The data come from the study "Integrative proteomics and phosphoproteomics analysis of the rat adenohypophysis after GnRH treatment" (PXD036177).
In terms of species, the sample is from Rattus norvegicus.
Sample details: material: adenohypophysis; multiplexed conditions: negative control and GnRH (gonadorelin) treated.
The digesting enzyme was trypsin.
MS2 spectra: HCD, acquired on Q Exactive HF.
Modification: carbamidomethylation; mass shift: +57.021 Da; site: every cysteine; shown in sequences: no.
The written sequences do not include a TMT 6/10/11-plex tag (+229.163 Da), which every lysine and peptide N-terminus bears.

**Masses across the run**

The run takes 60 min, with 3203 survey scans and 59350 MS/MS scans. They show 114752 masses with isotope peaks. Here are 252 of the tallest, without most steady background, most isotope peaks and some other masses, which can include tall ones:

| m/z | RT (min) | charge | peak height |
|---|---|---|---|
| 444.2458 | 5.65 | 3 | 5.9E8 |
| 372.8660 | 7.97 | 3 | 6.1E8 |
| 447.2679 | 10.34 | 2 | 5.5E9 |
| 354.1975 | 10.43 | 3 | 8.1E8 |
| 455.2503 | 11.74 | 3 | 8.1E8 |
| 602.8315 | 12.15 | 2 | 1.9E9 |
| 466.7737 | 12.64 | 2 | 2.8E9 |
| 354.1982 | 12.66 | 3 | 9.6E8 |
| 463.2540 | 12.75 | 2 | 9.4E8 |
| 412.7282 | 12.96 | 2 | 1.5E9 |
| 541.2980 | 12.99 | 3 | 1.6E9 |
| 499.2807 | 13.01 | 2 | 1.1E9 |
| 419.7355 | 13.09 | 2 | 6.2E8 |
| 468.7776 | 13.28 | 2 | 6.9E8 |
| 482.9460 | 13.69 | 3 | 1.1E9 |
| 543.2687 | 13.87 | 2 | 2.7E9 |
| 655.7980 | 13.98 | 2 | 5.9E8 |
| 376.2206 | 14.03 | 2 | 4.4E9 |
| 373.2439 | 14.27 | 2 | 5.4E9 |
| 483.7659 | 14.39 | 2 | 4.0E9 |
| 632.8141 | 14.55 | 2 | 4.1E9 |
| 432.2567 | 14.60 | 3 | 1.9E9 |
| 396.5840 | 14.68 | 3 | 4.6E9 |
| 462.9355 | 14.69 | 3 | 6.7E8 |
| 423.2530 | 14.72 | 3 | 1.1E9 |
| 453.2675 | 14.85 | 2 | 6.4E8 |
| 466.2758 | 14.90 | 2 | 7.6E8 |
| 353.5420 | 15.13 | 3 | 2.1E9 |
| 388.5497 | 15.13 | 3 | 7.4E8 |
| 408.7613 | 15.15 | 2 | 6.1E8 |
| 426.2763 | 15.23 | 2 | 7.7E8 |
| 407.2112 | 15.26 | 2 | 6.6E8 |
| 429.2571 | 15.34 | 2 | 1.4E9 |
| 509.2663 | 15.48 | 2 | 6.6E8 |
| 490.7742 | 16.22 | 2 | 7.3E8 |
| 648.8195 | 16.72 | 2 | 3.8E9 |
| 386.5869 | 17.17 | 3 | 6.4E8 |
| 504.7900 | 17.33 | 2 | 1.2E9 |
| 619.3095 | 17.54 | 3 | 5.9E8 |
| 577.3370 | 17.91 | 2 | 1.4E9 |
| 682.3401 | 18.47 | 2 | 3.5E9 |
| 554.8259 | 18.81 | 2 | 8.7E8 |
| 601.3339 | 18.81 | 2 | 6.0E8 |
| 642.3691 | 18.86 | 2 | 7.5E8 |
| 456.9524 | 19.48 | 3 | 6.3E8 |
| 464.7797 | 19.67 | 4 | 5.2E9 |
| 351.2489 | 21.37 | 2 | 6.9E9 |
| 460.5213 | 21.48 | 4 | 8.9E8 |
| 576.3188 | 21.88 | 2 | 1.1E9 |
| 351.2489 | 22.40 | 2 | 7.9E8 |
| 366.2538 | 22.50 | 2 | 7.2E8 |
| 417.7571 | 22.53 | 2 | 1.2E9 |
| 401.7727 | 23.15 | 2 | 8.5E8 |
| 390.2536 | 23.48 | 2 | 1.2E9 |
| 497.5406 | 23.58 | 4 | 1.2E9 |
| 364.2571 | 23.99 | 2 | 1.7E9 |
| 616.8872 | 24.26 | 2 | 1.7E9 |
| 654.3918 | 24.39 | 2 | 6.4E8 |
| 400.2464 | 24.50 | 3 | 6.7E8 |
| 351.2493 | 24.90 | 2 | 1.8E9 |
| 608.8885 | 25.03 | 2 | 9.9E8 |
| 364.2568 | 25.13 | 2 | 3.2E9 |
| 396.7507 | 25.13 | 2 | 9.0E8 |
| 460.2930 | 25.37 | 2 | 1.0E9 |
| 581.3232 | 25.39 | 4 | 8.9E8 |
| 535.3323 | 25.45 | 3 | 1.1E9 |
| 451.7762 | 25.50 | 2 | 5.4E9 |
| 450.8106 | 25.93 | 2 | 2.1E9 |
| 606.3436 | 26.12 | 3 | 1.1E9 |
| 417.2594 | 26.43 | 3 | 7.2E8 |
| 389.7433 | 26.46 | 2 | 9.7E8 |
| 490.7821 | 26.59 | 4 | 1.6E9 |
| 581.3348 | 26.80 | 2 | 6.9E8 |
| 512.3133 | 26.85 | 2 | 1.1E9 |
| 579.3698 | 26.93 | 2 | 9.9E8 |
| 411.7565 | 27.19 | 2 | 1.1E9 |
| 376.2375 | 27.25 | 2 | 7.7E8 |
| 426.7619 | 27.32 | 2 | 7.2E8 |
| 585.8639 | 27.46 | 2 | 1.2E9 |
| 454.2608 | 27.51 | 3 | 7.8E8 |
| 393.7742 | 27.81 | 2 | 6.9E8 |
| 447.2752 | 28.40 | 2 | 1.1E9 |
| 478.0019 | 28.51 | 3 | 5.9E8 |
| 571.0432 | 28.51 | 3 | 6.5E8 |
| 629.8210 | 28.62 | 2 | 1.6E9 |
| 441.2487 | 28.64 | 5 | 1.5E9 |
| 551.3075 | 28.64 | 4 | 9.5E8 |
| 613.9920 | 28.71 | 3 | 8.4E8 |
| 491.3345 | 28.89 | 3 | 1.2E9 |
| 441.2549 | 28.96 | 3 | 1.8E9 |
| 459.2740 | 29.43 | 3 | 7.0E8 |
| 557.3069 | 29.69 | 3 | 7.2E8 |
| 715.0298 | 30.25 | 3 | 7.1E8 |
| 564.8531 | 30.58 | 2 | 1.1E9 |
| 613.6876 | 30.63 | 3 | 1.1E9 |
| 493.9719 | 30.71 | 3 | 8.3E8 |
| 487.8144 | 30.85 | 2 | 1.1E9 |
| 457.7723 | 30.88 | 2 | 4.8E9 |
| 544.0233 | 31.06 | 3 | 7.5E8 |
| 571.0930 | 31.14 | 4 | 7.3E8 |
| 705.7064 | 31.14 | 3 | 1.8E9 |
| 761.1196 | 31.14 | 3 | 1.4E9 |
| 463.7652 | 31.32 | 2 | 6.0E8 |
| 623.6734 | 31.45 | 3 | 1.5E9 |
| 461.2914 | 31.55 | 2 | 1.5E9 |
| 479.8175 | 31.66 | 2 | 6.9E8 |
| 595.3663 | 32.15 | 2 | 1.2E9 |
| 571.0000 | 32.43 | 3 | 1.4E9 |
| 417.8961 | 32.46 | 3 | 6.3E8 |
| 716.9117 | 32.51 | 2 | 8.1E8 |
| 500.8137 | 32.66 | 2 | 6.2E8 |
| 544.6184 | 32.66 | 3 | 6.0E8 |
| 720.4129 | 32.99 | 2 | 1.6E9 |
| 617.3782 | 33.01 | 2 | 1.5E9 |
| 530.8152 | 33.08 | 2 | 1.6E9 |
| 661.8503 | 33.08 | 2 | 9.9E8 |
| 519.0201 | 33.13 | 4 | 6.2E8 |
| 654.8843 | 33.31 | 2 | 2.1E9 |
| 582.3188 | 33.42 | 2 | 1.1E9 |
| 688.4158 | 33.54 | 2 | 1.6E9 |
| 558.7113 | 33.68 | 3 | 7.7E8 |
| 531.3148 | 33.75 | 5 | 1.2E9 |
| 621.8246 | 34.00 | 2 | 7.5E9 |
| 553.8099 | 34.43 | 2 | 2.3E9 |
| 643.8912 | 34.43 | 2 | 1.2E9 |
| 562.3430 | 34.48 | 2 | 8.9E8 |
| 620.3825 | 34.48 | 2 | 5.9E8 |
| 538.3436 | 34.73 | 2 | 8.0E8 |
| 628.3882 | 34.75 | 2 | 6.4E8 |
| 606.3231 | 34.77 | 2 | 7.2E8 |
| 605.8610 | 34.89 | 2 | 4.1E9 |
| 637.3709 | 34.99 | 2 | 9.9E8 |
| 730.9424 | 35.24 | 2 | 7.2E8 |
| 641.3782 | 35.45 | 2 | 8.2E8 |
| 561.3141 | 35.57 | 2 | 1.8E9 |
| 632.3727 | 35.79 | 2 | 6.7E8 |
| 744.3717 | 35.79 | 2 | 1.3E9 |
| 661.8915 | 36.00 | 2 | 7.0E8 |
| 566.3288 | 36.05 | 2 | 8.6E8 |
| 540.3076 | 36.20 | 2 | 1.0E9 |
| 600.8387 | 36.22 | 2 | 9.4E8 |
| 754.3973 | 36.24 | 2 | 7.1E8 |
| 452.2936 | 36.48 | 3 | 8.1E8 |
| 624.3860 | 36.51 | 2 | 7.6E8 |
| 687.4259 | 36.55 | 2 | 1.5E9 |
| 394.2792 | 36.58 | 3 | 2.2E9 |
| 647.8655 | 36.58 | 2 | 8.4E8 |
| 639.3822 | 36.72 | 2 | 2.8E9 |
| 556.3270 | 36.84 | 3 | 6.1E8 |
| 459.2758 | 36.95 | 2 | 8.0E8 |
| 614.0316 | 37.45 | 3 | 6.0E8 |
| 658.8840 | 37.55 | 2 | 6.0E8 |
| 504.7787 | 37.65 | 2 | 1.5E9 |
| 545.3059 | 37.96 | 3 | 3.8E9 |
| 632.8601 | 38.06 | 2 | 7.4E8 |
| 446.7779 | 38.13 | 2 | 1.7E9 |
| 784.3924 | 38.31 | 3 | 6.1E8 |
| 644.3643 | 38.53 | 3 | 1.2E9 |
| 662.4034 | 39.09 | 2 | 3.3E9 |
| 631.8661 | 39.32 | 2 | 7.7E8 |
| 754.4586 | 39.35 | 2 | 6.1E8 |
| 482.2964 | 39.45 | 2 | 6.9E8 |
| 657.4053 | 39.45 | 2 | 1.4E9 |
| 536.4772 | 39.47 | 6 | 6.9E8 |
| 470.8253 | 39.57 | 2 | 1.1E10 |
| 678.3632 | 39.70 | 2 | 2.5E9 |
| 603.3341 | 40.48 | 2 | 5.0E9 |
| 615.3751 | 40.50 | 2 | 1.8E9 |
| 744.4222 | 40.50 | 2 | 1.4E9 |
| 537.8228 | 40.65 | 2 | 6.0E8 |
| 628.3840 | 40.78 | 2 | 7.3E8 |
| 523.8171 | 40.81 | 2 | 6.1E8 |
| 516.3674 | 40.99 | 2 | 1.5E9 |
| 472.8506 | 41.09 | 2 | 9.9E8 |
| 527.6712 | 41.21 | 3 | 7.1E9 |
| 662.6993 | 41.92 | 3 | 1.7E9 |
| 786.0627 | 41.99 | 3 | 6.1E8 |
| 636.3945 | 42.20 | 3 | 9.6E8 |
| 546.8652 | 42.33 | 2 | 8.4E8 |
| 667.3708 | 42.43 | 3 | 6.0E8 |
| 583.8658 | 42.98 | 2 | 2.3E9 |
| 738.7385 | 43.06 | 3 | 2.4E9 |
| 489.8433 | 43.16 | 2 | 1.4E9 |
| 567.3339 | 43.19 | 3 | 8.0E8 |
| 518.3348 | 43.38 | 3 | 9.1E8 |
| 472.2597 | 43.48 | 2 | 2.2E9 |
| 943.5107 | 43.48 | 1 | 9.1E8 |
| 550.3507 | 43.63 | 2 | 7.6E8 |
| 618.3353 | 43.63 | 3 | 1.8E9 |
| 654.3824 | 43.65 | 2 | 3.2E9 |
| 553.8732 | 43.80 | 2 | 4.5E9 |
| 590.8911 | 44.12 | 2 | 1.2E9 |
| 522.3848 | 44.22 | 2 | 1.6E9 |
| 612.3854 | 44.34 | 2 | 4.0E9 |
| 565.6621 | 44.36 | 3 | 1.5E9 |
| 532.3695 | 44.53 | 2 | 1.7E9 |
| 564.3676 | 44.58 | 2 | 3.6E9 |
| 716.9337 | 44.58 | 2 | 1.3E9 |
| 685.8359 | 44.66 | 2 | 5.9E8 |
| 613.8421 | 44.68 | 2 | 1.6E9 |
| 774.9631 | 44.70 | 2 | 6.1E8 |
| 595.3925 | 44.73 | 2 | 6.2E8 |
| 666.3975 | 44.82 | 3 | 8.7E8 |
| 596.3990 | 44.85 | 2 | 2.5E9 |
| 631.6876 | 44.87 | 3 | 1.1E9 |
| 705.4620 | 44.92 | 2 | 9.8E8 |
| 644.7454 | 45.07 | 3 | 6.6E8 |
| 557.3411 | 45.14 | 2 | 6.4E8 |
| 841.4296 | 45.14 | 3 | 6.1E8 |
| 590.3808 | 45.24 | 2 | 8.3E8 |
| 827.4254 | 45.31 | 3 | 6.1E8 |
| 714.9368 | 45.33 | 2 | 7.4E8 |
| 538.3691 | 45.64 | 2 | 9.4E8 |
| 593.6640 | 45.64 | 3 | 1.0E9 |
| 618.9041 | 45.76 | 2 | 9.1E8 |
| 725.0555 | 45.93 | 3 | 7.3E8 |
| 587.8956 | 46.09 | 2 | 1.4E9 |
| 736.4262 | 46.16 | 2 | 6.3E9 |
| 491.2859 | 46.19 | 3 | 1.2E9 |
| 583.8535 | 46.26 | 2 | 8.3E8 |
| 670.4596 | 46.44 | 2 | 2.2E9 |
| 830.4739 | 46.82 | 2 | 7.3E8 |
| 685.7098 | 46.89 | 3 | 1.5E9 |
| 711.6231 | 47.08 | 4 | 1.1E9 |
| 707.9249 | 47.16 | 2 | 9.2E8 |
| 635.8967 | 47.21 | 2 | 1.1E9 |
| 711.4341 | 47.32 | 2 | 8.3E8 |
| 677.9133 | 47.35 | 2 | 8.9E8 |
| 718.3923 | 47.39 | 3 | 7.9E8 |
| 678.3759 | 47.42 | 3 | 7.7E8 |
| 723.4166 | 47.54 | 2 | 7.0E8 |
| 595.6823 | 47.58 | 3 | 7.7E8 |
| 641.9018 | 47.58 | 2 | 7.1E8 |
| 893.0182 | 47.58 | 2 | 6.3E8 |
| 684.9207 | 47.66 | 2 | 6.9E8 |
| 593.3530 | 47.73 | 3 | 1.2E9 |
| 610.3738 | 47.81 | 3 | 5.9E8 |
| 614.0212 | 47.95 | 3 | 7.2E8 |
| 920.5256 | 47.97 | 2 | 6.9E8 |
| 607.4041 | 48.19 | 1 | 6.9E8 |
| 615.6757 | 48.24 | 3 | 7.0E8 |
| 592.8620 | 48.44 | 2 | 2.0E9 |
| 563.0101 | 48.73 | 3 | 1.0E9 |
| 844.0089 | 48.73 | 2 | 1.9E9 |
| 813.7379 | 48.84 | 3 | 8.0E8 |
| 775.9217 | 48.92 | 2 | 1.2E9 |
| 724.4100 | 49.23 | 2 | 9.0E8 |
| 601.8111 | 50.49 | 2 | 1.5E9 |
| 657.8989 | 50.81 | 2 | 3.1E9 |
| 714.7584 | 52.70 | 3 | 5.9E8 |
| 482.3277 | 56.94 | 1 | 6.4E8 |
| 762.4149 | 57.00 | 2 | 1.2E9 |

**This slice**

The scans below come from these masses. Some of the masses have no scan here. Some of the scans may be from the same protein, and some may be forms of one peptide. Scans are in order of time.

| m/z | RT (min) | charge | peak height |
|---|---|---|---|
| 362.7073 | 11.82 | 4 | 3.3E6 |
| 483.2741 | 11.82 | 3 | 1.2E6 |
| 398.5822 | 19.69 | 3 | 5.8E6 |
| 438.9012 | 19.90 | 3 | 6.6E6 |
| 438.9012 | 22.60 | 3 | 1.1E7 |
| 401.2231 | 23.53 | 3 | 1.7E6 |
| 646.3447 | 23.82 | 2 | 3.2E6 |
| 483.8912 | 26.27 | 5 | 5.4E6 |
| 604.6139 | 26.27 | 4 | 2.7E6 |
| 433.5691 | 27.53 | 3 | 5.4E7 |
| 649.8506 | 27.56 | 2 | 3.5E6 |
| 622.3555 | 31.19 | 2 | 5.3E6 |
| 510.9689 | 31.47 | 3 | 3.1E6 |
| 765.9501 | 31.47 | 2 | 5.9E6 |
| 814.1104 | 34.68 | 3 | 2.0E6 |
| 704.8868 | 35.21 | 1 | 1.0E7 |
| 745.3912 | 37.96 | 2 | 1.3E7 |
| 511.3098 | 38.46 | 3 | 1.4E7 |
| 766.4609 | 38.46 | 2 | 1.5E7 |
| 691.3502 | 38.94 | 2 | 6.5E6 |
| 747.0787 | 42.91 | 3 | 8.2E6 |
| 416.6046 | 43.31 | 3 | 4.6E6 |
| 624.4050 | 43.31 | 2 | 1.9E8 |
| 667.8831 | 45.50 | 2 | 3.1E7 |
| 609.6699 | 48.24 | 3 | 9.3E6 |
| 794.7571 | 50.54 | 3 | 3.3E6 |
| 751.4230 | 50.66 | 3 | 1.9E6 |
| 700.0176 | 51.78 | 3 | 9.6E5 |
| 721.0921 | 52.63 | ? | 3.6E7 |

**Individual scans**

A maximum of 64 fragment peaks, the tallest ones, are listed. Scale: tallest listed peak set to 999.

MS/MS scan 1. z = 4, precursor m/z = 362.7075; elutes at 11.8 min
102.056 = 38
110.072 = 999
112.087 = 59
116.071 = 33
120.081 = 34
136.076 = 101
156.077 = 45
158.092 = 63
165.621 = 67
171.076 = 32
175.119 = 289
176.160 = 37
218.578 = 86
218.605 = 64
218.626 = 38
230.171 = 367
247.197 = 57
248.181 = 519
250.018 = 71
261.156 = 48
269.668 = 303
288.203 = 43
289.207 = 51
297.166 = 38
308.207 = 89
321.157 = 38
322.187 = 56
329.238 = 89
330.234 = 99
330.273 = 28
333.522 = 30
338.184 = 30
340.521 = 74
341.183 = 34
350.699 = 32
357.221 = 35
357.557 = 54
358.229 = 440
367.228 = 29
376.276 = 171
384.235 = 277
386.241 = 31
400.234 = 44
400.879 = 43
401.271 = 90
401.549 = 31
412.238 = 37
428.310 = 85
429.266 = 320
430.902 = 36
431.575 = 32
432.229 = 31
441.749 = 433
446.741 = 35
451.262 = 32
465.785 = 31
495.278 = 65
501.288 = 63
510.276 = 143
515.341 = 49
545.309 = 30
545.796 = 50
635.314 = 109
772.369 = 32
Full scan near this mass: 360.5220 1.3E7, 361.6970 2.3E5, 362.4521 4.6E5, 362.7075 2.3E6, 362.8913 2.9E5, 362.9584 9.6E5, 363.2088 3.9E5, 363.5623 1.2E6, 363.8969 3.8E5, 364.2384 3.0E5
Fragment assignments:
358.23,b1
230.17,intact tag
429.27,b2
175.12,y1
510.28,y9^2
136.08,Y immonium
330.23,a1
401.27,a2
340.52,y9^3
158.09,y1-17
112.09,R-17 immonium
322.19,y6^2
545.80,y10^2
400.23,y4
412.24,b2-17
350.70,y7^2
432.23,y8^2
Putative peptide: QARYGRSAGPR
Match confidence: near certain
Protein: Endoplasmic reticulum metallopeptidase 1 (Ermp1, A0ABK0LVC1)

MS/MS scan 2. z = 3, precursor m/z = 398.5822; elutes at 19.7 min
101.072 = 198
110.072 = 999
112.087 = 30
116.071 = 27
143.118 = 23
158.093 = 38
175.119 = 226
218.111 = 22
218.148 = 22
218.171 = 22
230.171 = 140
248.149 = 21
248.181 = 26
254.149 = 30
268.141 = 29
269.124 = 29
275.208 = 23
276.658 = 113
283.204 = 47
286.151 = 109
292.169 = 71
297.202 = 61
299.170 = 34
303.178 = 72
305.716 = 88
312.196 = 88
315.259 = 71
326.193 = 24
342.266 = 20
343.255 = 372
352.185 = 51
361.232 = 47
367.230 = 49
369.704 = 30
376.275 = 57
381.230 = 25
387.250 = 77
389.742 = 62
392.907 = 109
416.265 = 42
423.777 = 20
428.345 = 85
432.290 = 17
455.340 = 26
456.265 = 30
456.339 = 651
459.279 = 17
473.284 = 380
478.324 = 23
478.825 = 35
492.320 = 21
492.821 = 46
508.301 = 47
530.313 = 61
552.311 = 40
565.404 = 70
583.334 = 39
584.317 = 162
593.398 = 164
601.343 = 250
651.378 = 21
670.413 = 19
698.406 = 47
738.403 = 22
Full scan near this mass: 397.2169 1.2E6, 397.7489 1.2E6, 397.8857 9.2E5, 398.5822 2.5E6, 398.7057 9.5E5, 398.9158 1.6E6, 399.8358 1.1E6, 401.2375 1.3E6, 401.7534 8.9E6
Fragment assignments:
110.07,H immonium
456.34,b2
473.28,y4
343.26,b1
601.34,y5
175.12,y1
101.07,Q immonium
593.40,b3
584.32,y5-17
230.17,intact tag
286.15,y2-17
392.91,p-17^3
428.35,a2
303.18,y2
315.26,a1
565.40,a3
389.74,b5^2
297.20,b3^2
361.23,b4^2
416.27,y3
158.09,y1-17
299.17,int QGI
369.70,y6^2
112.09,R-17 immonium
381.23,b5-17^2
738.40,y6
Putative peptide: LLHQGIQR
Match confidence: near certain
Protein: Kinesin-like protein KIF1A (Kif1a, F1M4A4) (or a close relative)

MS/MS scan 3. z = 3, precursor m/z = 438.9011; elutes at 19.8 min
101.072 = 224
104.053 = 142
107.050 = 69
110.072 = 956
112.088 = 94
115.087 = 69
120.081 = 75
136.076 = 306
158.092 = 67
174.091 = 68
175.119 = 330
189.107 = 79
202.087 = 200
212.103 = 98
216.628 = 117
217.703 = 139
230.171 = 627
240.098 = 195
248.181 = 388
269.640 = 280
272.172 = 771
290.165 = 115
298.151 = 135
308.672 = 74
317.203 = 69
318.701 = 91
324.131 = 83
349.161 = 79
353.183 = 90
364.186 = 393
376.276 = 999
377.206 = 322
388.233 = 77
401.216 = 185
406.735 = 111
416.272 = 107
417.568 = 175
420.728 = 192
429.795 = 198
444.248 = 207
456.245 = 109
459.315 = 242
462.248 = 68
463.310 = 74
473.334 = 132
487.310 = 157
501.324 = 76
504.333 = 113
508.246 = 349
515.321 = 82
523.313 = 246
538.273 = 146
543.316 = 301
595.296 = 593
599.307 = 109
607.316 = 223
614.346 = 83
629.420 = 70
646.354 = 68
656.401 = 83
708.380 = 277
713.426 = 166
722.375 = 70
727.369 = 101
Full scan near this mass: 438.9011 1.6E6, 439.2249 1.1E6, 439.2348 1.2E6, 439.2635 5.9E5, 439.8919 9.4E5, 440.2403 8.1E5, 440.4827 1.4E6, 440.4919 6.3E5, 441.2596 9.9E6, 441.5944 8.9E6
Fragment assignments:
110.07,H immonium
272.17,y2
230.17,intact tag
595.30,y5
508.25,b2
175.12,y1
377.21,b1
543.32,b3-64
269.64,y4^2
708.38,y6
607.32,b3
444.25,b2-64
401.22,y3
417.57,p-64^3
713.43,b5-64
538.27,y4
104.05,M immonium
298.15,y5^2
112.09,R-17 immonium
656.40,b4-64
324.13,int GHE
158.09,y1-17
Putative peptide: M(ox)MVLGHEPR
Match confidence: near certain
Protein: Proteasome (Prosome, macropain) 26S subunit, non-ATPase, 14 (Psmd14, A0A0G2JZJ1)

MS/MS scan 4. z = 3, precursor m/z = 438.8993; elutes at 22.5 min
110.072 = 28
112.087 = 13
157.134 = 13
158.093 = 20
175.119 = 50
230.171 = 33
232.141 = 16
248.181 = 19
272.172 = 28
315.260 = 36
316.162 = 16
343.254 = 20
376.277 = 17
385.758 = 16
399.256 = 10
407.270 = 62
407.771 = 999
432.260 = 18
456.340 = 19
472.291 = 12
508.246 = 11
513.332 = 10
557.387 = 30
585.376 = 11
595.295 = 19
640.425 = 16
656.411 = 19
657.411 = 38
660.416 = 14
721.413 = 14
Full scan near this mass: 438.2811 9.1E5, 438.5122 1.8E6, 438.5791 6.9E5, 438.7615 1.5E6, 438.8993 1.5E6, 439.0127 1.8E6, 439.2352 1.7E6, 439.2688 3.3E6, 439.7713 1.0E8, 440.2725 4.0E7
Fragment assignments:
175.12,y1
230.17,intact tag
110.07,H immonium
272.17,y2
158.09,y1-17
595.30,y5
112.09,R-17 immonium
508.25,b2
Putative peptide: M(ox)MVLGHEPR
Match confidence: long shot
Next best: MM(ox)VLGHEPR [long shot]
The site of the modification is ambiguous.
Protein: Proteasome (Prosome, macropain) 26S subunit, non-ATPase, 14 (Psmd14, A0A0G2JZJ1), if the peptide is right

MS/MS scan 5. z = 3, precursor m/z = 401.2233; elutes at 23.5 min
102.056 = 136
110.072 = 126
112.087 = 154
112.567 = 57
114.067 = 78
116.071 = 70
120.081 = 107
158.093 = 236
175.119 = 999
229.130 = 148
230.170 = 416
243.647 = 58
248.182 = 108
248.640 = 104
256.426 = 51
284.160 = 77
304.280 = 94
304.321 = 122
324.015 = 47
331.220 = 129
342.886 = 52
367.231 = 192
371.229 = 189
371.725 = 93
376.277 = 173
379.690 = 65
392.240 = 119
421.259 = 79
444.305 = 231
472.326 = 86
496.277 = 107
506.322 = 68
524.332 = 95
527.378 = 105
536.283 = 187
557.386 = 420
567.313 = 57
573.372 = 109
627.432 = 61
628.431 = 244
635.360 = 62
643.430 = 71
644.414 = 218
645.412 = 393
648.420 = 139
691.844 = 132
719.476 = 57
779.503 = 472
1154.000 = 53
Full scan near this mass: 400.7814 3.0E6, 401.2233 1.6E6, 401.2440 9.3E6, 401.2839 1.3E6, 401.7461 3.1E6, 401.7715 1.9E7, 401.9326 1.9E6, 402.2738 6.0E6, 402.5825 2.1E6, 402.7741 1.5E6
Fragment assignments:
175.12,y1
230.17,intact tag
158.09,y1-17
367.23,b1
536.28,y4
112.09,R-17 immonium
102.06,E immonium
110.07,H immonium
496.28,b2
120.08,F immonium
248.64,b2^2
421.26,y3
284.16,b3^2
635.36,y5
567.31,b3
Putative peptide: HEAVDVFR
Match confidence: near certain
Protein: DNA 3'-5' helicase (Wrn, A0ABK0KWG5)

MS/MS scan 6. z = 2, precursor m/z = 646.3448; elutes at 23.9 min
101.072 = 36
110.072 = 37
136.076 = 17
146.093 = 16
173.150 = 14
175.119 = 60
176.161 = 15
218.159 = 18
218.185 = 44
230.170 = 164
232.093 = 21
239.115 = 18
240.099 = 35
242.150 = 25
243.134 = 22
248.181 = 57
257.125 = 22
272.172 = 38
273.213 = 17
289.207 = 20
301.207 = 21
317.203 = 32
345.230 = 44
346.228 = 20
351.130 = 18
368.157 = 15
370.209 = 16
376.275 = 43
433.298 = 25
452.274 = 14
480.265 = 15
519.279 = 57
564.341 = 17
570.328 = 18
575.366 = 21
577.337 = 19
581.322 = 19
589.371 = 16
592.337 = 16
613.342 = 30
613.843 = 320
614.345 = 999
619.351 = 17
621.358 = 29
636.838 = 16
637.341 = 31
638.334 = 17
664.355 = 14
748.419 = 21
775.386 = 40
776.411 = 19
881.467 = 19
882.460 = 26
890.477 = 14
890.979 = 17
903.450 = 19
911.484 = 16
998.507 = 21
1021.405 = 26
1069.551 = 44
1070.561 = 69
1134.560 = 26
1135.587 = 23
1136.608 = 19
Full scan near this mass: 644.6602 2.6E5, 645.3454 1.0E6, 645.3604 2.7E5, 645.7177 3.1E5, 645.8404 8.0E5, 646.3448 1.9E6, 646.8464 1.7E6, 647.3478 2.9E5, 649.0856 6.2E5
Fragment assignments:
614.35,p-64^2
230.17,intact tag
376.28,y1
317.20,b1
637.34,p-18^2
433.30,y2
748.42,y5-64
289.21,a1
581.32,b3
564.34,y3
136.08,Y immonium
911.48,y6-64
480.27,b2
452.27,a2
664.36,b4-64
Putative peptide: SYTM(ox)MGK
Match confidence: very likely
Protein: Kinesin-like protein KIF1A (Kif1a, F1M4A4) (or a close relative)

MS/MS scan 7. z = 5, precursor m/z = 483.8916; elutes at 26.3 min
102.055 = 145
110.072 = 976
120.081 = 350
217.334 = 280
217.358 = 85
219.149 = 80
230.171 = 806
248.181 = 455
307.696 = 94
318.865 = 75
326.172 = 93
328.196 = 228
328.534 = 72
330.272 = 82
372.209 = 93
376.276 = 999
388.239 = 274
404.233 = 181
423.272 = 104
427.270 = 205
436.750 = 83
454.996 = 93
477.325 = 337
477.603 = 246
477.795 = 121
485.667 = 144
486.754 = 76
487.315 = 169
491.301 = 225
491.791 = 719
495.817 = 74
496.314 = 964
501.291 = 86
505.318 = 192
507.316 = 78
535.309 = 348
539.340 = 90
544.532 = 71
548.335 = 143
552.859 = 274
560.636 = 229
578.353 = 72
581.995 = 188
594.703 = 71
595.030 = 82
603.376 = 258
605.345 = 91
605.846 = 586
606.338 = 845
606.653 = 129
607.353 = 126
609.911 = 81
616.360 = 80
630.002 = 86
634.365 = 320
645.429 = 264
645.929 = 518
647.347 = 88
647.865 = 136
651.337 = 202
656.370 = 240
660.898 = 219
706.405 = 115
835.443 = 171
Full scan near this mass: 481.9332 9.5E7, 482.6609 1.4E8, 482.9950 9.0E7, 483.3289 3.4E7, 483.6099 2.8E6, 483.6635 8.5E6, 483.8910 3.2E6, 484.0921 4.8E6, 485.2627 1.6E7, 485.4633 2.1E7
Fragment assignments:
376.28,y1
110.07,H immonium
496.31,y4^2
230.17,intact tag
491.79,b4^2
605.85,b6^2
634.37,y3
552.86,y5^2
603.38,y6^2
656.37,b7^2
328.20,b4^3
660.90,y7^2
427.27,b3^2
505.32,y2
404.23,b6^3
102.06,E immonium
548.34,b5^2
594.70,b9^3
Putative peptide: HKEELDTLKEEK
Match confidence: near certain
Protein: Angiopoietin-1 (Angpt1, O35460)

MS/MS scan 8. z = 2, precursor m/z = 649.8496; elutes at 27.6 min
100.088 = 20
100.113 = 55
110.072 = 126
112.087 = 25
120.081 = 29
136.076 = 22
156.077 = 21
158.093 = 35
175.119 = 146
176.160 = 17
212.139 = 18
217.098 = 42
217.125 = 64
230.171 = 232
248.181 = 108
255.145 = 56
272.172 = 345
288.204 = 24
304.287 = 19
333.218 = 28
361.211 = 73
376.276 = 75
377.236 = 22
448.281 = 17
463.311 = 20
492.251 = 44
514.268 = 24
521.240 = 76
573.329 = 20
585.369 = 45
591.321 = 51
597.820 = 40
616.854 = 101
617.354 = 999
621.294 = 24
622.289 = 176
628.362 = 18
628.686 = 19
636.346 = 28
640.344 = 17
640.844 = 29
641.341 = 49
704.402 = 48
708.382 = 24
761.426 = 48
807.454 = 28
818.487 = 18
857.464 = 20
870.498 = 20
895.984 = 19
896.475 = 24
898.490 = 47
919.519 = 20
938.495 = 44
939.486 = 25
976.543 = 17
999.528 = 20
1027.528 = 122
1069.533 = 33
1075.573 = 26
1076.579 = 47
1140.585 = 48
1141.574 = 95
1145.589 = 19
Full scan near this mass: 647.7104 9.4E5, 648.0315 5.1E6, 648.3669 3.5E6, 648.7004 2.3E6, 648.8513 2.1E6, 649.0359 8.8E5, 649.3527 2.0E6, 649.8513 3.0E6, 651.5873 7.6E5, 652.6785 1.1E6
Compared with scan 3, this peptide measures about 16.00 Da lighter. The peaks in common include that scan's y1, y2 and y6. Moved by the same mass: scan 3's b1 to 361.21, b2 to 492.25, b3 to 591.32.
Fragment assignments:
272.17,y2
230.17,intact tag
175.12,y1
110.07,H immonium
1027.53,b7
361.21,b1
255.15,y2-17
591.32,b3
641.34,p-17^2
761.43,b5
704.40,b4
898.49,b6
492.25,b2
938.50,y8
158.09,y1-17
640.84,p-18^2
333.22,a1
807.45,y7
112.09,R-17 immonium
708.38,y6
514.27,b7^2
999.53,a7
Putative peptide: MMVLGHEPR
Match confidence: near certain
Protein: Proteasome (Prosome, macropain) 26S subunit, non-ATPase, 14 (Psmd14, A0A0G2JZJ1)

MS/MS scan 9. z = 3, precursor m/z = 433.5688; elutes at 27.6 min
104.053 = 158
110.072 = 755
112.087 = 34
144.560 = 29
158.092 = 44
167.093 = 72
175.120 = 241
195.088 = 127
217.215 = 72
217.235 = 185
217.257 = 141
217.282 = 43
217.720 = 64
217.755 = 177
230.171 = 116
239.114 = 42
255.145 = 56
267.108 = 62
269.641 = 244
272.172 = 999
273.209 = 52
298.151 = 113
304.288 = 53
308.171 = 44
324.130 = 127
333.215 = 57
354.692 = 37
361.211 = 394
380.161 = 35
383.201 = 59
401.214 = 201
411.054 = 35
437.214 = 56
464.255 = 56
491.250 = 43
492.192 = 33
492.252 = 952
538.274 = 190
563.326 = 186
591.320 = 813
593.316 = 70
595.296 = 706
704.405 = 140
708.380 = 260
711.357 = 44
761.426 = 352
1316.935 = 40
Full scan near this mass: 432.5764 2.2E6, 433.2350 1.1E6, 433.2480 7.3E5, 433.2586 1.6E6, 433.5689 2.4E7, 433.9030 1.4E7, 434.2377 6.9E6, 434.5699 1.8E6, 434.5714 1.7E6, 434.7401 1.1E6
The same neutral mass as scan 8, in a different charge state and at about the same time. Shared peaks include scan 8's b1, b2, b3, b4, b5, y1, y2 and y6.
Fragment assignments:
272.17,y2
492.25,b2
591.32,b3
110.07,H immonium
595.30,y5
361.21,b1
761.43,b5
708.38,y6
269.64,y4^2
175.12,y1
401.21,y3
538.27,y4
563.33,a3
104.05,M immonium
704.41,b4
195.09,int GH
324.13,int GHE
230.17,intact tag
298.15,y5^2
167.09,int GH-28
267.11,int HE
383.20,y3-18
333.22,a1
464.26,a2
437.21,int LGHE
255.15,y2-17
308.17,int LGH
158.09,y1-17
239.11,int HE-28
354.69,y6^2
112.09,R-17 immonium
Putative peptide: MMVLGHEPR
Match confidence: near certain
Protein: Proteasome (Prosome, macropain) 26S subunit, non-ATPase, 14 (Psmd14, A0A0G2JZJ1)

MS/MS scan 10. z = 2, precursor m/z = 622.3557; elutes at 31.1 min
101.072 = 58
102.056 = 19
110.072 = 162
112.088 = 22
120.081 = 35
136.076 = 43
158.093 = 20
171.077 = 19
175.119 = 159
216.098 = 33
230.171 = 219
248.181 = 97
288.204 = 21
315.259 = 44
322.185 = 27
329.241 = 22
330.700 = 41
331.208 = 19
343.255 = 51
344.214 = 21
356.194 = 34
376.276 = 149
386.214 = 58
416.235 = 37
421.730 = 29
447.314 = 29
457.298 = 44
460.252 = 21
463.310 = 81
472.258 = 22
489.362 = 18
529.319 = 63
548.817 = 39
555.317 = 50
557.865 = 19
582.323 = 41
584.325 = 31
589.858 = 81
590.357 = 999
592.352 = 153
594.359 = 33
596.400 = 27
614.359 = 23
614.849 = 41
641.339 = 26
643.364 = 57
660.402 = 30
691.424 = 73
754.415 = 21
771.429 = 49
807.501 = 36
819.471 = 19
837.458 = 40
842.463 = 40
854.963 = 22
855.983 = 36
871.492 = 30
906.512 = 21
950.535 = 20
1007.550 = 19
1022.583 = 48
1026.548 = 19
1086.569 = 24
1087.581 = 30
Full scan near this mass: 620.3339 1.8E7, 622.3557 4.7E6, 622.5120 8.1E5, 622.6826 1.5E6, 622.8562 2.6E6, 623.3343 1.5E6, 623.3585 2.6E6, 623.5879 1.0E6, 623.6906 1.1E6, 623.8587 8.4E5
Fragment assignments:
590.36,p-64^2
230.17,intact tag
175.12,y1
343.26,b1
315.26,a1
837.46,y8-64
356.19,y3-17
660.40,b4
871.49,b6
596.40,b4-64
641.34,y6
112.09,R-17 immonium
754.42,y7
950.54,b7-18
158.09,y1-17
Putative peptide: LM(ox)LGPNPTR
Match confidence: very likely
Protein: Friend virus susceptibility 1 (Fv1, F1LMA5)

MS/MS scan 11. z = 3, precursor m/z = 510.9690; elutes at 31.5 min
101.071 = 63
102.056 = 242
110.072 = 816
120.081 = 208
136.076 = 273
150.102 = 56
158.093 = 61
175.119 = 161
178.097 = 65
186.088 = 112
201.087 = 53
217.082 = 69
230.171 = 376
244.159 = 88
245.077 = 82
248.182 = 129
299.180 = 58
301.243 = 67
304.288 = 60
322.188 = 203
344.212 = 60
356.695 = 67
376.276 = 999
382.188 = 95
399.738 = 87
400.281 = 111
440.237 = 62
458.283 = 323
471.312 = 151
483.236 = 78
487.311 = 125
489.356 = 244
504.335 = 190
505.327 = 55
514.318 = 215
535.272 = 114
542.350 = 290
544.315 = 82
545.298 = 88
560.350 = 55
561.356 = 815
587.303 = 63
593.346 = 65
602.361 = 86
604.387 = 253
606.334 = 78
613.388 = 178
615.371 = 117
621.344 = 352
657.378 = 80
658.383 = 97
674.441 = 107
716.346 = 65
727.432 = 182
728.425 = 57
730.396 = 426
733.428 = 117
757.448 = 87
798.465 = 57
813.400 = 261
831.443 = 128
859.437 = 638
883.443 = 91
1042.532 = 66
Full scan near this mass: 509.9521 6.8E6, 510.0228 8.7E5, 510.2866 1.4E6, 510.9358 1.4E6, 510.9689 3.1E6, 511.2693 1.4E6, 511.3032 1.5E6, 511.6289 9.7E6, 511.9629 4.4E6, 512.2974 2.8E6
Fragment assignments:
376.28,y1
230.17,intact tag
542.35,b3
604.39,y3
489.36,y2
102.06,E immonium
727.43,b5
613.39,b4
471.31,b2
733.43,y4
1042.53,b8
101.07,Q immonium
798.47,b6
Putative peptide: LQAANAEDIK
Match confidence: near certain
Protein: Nucleobindin-1 (Nucb1, Q63083)
Likely interfering peptide: GLNTDELGQK, charge 3, m/z 511.63; its peaks: y2 504.34, b3 514.32, y3 561.36, y4 674.44, b5 730.40, b6 859.44

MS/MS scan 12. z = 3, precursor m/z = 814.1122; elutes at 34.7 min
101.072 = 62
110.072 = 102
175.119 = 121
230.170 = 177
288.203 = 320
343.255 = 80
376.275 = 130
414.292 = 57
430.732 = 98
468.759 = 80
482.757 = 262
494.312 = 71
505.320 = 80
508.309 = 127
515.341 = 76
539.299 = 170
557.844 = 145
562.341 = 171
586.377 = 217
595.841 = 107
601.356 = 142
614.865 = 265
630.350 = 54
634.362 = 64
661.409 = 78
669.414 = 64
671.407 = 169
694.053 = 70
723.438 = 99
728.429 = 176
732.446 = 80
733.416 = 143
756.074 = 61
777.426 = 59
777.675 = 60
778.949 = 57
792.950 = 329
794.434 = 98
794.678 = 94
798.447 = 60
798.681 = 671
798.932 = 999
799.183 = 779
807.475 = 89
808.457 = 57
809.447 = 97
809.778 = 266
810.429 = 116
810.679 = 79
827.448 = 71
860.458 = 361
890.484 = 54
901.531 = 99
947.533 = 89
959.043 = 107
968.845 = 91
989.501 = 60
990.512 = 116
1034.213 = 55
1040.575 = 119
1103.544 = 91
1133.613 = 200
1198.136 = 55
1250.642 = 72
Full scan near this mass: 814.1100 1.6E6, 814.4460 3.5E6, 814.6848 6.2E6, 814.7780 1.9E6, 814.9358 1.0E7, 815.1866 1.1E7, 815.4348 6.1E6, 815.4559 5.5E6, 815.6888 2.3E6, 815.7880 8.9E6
Fragment assignments:
798.93,y14-17^2
482.76,b8^2
230.17,intact tag
562.34,y3
539.30,b9^2
376.28,y1
595.84,b10^2
110.07,H immonium
947.53,y8
343.26,b1
732.45,y5
505.32,y2
661.41,y4
1250.64,y11
827.45,b7
630.35,b11-18^2
Putative peptide: LEPGGGSHLLSSEGSAAVGEK
Match confidence: near certain
Protein: DNA 3'-5' helicase (Wrn, A0ABK0KWG5)

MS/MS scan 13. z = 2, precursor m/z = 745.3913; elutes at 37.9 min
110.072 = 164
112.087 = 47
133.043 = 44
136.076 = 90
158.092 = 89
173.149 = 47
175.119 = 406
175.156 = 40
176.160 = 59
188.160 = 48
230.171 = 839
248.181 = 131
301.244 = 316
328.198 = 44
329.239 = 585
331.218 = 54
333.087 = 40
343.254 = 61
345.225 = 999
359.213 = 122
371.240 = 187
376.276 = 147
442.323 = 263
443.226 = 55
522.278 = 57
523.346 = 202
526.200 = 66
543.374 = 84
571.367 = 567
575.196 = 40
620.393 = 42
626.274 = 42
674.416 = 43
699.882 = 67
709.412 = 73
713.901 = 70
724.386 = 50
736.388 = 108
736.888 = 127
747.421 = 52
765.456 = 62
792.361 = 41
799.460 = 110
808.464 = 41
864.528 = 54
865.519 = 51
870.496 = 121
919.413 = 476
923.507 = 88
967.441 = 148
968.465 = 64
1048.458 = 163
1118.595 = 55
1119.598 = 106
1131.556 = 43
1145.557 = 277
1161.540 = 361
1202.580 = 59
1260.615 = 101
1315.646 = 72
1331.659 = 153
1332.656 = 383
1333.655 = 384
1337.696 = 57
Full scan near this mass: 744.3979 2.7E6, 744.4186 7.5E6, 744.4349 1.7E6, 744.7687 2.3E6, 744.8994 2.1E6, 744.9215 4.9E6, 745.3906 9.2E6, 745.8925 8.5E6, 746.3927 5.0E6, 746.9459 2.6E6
Fragment assignments:
345.23,y3
230.17,intact tag
329.24,b1
571.37,b3
919.41,y8
175.12,y1
1161.54,y10
301.24,a1
1145.56,b8
442.32,b2
1048.46,y9
736.89,p-18^2 M+1
870.50,b6
799.46,b5
736.39,p-18^2
158.09,y1-17
543.37,a3
1202.58,b9
443.23,y4-17
112.09,R-17 immonium
133.04,C(cam) immonium
328.20,y3-17
333.09,int CDG
575.20,int PMACD
Putative peptide: VIEPMACDGLR
Match confidence: near certain
Protein: Plasma membrane calcium-transporting ATPase 2 (Atp2b2, P11506)

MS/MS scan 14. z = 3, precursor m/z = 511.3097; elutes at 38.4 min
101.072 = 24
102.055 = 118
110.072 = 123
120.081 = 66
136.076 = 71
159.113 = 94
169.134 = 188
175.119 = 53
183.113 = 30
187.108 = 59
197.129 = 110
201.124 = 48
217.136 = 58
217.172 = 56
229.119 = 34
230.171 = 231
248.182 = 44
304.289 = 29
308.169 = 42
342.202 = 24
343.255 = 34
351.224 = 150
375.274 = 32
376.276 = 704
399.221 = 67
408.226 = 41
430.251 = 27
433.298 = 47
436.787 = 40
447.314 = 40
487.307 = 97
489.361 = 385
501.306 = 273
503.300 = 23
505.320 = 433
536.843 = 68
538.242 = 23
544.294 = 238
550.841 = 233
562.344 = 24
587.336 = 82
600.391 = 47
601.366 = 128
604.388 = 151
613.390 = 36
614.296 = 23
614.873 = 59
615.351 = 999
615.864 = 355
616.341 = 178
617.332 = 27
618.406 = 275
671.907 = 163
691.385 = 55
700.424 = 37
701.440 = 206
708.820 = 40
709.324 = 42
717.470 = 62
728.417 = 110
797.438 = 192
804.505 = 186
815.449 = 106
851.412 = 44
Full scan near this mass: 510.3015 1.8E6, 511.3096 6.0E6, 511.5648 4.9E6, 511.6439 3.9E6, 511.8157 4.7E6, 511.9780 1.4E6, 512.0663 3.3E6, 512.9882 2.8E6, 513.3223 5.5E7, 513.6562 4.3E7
Fragment assignments:
376.28,y1
489.36,y2
618.41,y3
544.29,b3
230.17,intact tag
797.44,b6-18
804.51,y5
102.06,E immonium
728.42,b5
815.45,b6
717.47,y4
600.39,y3-18
700.42,a5
430.25,b2
342.20,int VEL
Putative peptide: EANAISVELK
Match confidence: near certain
Protein: Kinesin-like protein KIF1A (Kif1a, F1M4A4) (or a close relative)

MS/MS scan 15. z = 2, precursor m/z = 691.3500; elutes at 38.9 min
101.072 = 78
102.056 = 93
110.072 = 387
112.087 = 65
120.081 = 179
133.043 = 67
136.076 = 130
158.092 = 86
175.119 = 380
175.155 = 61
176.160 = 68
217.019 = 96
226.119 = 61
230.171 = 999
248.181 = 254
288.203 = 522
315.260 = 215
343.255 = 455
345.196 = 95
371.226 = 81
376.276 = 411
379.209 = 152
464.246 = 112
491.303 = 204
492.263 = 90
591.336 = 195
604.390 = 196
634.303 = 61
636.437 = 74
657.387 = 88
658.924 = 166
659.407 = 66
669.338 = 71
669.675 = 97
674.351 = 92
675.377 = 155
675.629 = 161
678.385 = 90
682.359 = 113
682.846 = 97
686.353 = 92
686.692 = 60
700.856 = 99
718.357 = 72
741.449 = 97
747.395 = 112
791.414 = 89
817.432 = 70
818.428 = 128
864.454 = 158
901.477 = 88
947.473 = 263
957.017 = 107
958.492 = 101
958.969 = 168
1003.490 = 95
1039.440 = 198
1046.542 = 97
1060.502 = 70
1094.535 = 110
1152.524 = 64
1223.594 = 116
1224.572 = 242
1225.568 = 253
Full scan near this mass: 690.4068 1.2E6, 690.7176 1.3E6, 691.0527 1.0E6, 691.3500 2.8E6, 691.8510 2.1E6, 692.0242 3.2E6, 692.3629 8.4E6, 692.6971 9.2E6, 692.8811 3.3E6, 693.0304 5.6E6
Fragment assignments:
230.17,intact tag
343.26,b1
175.12,y1
315.26,a1
1039.44,y8
120.08,F immonium
379.21,y3
682.85,p-17^2
1003.49,b6
102.06,E immonium
657.39,b3
158.09,y1-17
101.07,Q immonium
1060.50,b7
817.43,b4
133.04,C(cam) immonium
112.09,R-17 immonium
Putative peptide: LWQCGEGFR
Match confidence: near certain
Protein: U3 small nucleolar RNA-interacting protein 2 (Rrp9, F7EPW8)

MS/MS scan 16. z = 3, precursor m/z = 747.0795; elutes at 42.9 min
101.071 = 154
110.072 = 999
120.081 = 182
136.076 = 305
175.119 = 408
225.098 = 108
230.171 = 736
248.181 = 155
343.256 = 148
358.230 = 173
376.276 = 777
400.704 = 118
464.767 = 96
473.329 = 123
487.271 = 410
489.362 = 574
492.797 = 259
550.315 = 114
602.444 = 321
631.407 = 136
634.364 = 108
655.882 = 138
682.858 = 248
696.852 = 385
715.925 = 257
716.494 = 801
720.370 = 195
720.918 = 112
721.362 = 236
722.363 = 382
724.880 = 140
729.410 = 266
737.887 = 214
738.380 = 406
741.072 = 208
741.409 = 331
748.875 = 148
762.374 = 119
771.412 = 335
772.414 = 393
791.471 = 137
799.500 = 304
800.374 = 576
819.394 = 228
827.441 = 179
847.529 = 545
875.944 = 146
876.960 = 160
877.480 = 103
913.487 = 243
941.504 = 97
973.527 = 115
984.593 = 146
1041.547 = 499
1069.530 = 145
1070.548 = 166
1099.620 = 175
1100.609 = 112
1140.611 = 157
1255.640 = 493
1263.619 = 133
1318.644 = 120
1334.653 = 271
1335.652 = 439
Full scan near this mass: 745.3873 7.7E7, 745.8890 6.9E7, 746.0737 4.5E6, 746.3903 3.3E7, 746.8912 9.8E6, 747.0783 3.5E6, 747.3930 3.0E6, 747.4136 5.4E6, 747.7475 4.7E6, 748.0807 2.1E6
Fragment assignments:
110.07,H immonium
716.49,y4
376.28,y1
230.17,intact tag
489.36,y2
847.53,y5
1041.55,b7
1255.64,b9
487.27,b2
696.85,b10^2
741.41,p-17^3
602.44,y3
492.80,y6^2
913.49,b6
819.39,b12^2
741.07,p-18^3
1099.62,y7
358.23,b1
1140.61,b8
101.07,Q immonium
984.59,y6
875.94,b13^2
762.37,b11^2
550.32,y7^2
941.50,y14^2
Putative peptide: QEPTDLQVDHMNLLK
Match confidence: near certain
Protein: a variant or close relative of Nucleobindin-1 (Nucb1, Q63083)

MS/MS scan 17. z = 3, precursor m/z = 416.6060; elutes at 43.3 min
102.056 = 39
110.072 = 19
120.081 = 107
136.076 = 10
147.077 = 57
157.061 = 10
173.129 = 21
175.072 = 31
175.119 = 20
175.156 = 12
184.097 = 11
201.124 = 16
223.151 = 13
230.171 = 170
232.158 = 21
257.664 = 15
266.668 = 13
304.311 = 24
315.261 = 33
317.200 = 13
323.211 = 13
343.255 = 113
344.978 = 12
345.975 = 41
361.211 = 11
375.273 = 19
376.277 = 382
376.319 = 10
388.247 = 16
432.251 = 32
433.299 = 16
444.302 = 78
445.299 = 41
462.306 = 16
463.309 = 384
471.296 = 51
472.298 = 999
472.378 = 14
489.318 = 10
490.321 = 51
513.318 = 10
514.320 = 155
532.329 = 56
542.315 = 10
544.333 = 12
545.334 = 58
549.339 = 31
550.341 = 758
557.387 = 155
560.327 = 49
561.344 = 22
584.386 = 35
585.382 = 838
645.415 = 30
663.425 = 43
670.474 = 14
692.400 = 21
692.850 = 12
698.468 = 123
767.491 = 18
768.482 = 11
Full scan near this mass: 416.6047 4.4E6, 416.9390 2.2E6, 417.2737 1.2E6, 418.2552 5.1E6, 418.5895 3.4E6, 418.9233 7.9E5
Fragment assignments:
472.30,b2
585.38,b3
550.34,y3
463.31,y2
376.28,y1
230.17,intact tag
557.39,a3
698.47,b4
343.26,b1
444.30,a2
147.08,int SS-28
532.33,y3-18
663.43,y4
445.30,y2-18
102.06,E immonium
315.26,a1
175.07,int SS
645.42,y4-18
173.13,int LS-28
232.16,y2^2
767.49,b5-18
201.12,int LS
670.47,a4
266.67,y3-18^2
323.21,y4-18^2
223.15,y2-18^2
157.06,int SS-18
Putative peptide: LEILSSK
Match confidence: near certain
Protein: Golgi SNAP receptor complex member 2 (Gosr2, O35165)

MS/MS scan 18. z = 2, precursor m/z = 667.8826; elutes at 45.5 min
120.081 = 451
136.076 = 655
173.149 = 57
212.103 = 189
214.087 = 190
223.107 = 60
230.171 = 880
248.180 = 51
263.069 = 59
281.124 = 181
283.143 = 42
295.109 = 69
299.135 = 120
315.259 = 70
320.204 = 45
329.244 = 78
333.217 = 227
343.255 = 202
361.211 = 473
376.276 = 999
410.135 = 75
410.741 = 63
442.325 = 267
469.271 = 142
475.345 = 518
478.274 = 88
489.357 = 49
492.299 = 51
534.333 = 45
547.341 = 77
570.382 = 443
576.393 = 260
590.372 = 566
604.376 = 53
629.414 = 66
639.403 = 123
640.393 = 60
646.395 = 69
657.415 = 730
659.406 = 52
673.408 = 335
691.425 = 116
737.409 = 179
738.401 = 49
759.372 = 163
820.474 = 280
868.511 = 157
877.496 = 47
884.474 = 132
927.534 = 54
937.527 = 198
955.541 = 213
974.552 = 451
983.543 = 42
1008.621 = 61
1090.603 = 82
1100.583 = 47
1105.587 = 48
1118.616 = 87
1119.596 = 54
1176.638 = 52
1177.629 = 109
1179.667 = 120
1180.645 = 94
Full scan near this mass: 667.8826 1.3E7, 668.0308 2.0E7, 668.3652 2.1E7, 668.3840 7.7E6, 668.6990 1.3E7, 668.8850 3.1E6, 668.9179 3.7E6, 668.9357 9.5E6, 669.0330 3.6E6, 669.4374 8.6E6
Fragment assignments:
376.28,y1
230.17,intact tag
361.21,b1
974.55,y6
673.41,y4-18
576.39,y3
333.22,a1
759.37,b4
691.43,y4
489.36,y2
877.50,y5
Putative peptide: MPWDSIK
Match confidence: near certain
Protein: Endoplasmic reticulum metallopeptidase 1 (Ermp1, A0ABK0LVC1)

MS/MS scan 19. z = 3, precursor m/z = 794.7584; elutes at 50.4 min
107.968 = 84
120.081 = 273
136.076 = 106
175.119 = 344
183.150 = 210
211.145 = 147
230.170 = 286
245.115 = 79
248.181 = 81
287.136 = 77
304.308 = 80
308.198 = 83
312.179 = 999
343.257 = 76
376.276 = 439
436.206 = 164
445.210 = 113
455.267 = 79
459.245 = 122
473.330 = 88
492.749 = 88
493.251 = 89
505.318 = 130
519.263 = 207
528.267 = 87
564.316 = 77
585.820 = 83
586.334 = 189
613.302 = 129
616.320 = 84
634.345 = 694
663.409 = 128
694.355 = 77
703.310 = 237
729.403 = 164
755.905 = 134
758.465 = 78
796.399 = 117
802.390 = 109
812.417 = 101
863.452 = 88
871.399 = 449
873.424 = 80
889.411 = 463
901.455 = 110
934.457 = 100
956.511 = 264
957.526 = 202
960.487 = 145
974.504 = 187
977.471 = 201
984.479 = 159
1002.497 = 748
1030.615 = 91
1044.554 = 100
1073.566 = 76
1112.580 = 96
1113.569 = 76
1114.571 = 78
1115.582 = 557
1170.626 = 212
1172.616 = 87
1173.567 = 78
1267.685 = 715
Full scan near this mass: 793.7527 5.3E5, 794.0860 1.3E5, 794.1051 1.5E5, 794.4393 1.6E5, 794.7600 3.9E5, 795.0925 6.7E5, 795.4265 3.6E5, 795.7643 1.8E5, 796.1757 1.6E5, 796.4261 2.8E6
Fragment assignments:
312.18,y2
1002.50,b7
1267.69,y11
634.35,y11^2
1115.58,b8
889.41,b6
871.40,b6-18
175.12,y1
230.17,intact tag
120.08,F immonium
703.31,b4
1170.63,y10
183.15,int IP-28
974.50,a7
984.48,b7-18
211.15,int IP
960.49,y8
613.30,y5
459.25,b2
796.40,y7-17
585.82,y10^2
308.20,int IPP
455.27,int PPLF
1073.57,y9
Putative peptide: N(deam)NEDVSIIPPLFTVSVDHR
Match confidence: toss-up
Next best: NN(deam)EDVSIIPPLFTVSVDHR [toss-up]
The site of the modification is ambiguous.
Protein: Translocon-associated protein subunit delta (Ssr4, Q07984)

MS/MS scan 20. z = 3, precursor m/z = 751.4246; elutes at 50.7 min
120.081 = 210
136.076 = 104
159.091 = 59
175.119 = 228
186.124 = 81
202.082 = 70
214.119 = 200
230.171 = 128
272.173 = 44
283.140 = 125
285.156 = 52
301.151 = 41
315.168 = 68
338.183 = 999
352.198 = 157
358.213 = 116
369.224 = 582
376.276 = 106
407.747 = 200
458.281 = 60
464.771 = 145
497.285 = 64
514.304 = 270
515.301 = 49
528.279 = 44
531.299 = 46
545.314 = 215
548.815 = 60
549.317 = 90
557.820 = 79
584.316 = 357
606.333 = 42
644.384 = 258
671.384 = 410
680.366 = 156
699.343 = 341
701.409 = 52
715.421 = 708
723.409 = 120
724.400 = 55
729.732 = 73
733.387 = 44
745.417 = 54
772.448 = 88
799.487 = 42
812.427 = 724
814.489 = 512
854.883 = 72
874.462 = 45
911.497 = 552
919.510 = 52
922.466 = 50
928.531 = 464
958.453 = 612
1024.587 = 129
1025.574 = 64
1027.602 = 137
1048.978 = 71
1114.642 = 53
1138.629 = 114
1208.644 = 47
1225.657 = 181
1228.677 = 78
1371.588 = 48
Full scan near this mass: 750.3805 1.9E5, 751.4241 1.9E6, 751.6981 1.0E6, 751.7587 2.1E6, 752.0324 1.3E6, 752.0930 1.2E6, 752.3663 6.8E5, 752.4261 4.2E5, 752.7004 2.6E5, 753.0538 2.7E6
Fragment assignments:
812.43,y7
715.42,b5
369.22,y3
911.50,y8
814.49,b6
928.53,b7
584.32,y5
699.34,y6
644.38,b4
175.12,y1
545.31,b3
214.12,int VN
1225.66,y11
352.20,y3-17
1027.60,b8
1024.59,y9
230.17,intact tag
283.14,int NVS-18
1138.63,y10
186.12,int VN-28
1228.68,b10
202.08,int SN
315.17,int SNL
497.29,y4
458.28,b2
745.42,p-18^3
1114.64,b9
285.16,int AVN
272.17,y2
301.15,int NVS
Putative peptide: IDSVAVNVSNLVLDSQPPR
Match confidence: near certain
Protein: ubiquitinyl hydrolase 1 (Otud6b, A0A1W2Q6D9)

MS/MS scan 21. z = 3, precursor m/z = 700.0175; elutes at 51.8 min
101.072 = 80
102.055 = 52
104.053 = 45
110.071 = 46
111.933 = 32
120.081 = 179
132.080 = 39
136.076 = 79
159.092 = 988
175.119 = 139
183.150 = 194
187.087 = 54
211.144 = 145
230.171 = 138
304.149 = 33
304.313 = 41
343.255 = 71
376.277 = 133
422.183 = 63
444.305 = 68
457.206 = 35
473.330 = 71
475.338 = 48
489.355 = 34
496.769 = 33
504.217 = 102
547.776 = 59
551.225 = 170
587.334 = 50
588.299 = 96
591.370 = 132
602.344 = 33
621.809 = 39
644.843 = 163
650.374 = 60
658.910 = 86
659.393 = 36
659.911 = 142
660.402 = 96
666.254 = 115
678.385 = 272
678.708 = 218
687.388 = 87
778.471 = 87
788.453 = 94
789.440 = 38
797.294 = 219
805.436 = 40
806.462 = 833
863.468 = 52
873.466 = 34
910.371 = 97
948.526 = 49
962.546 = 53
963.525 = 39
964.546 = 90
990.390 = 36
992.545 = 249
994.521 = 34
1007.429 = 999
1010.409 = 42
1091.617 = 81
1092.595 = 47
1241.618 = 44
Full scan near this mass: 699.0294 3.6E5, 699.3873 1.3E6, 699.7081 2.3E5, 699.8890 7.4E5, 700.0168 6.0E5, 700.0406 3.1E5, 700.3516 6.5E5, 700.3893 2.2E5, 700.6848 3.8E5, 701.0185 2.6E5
Fragment assignments:
1007.43,y8
159.09,W immonium
806.46,b5
992.55,b6
797.29,y6
183.15,int PL-28
120.08,F immonium
551.23,y4
211.14,int PL
175.12,y1
230.17,intact tag
591.37,b3
666.25,y5
504.22,y8^2
910.37,y7
788.45,b5-18
964.55,a6
778.47,a5
1091.62,b7
101.07,Q immonium
343.26,b1
444.31,b2
422.18,y3
102.06,E immonium
104.05,M immonium
789.44,b5-17
Putative peptide: ITFSQWVPLMDESCR
Match confidence: near certain
Protein: Bifunctional epoxide hydrolase 2 (Ephx2, P80299)

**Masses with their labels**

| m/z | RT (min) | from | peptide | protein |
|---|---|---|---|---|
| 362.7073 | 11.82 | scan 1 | QARYGRSAGPR | Ermp1 |
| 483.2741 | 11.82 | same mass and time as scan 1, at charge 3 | QARYGRSAGPR | Ermp1 |
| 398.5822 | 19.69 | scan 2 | LLHQGIQR | Kif1a (or a close relative) |
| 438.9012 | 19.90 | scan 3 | M(ox)MVLGHEPR | Psmd14 |
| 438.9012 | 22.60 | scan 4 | M(ox)MVLGHEPR (only a guess) | Psmd14, if the peptide is right |
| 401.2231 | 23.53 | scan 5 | HEAVDVFR | Wrn |
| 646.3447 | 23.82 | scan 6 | SYTM(ox)MGK | Kif1a (or a close relative) |
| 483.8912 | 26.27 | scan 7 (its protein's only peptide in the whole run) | HKEELDTLKEEK | Angpt1 (rests on one peptide) |
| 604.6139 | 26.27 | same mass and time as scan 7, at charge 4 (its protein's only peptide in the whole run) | HKEELDTLKEEK | Angpt1 (rests on one peptide) |
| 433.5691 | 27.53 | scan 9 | MMVLGHEPR | Psmd14 |
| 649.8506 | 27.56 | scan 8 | MMVLGHEPR | Psmd14 |
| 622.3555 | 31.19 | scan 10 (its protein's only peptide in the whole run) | LM(ox)LGPNPTR | Fv1 (rests on one peptide) |
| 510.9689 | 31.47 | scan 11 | LQAANAEDIK | Nucb1 |
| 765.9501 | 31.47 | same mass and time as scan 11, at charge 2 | LQAANAEDIK | Nucb1 |
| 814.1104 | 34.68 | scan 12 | LEPGGGSHLLSSEGSAAVGEK | Wrn |
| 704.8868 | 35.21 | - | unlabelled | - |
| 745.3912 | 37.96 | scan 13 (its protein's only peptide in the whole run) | VIEPMACDGLR | Atp2b2 (rests on one peptide) |
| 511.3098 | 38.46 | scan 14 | EANAISVELK | Kif1a (or a close relative) |
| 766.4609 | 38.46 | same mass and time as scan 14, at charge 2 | EANAISVELK | Kif1a (or a close relative) |
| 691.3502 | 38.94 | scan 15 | LWQCGEGFR | Rrp9 |
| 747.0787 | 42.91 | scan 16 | QEPTDLQVDHMNLLK | a variant or close relative of Nucb1 |
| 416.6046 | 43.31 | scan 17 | LEILSSK | Gosr2 |
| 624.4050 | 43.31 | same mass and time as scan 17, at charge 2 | LEILSSK | Gosr2 |
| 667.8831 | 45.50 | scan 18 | MPWDSIK | Ermp1 |
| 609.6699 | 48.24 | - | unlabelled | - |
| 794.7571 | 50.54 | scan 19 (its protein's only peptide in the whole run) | N(deam)NEDVSIIPPLFTVSVDHR (site uncertain) | Ssr4 (rests on one peptide) |
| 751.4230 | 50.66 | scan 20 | IDSVAVNVSNLVLDSQPPR | Otud6b |
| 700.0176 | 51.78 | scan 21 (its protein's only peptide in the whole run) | ITFSQWVPLMDESCR | Ephx2 (rests on one peptide) |
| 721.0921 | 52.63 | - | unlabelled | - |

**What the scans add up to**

- Scans 1 and 18: 2 peptides of Endoplasmic reticulum metallopeptidase 1 (Ermp1, A0ABK0LVC1). These scans cover residues 105-115 and 822-828 of its 943 residues.
- Scans 2, 6 and 14: 3 peptides of Kinesin-like protein KIF1A (Kif1a, F1M4A4). These scans cover residues 104-110, 744-753 and 1176-1183 of its 1707 residues. Each could also come from a close relative.
- Scans 5 and 12: 2 peptides of DNA 3'-5' helicase (Wrn, A0ABK0KWG5). These scans cover residues 364-384 and 412-419 of its 1461 residues.
- Scans 11 and 16: 2 peptides of Nucleobindin-1 (Nucb1, Q63083) or of its close relatives.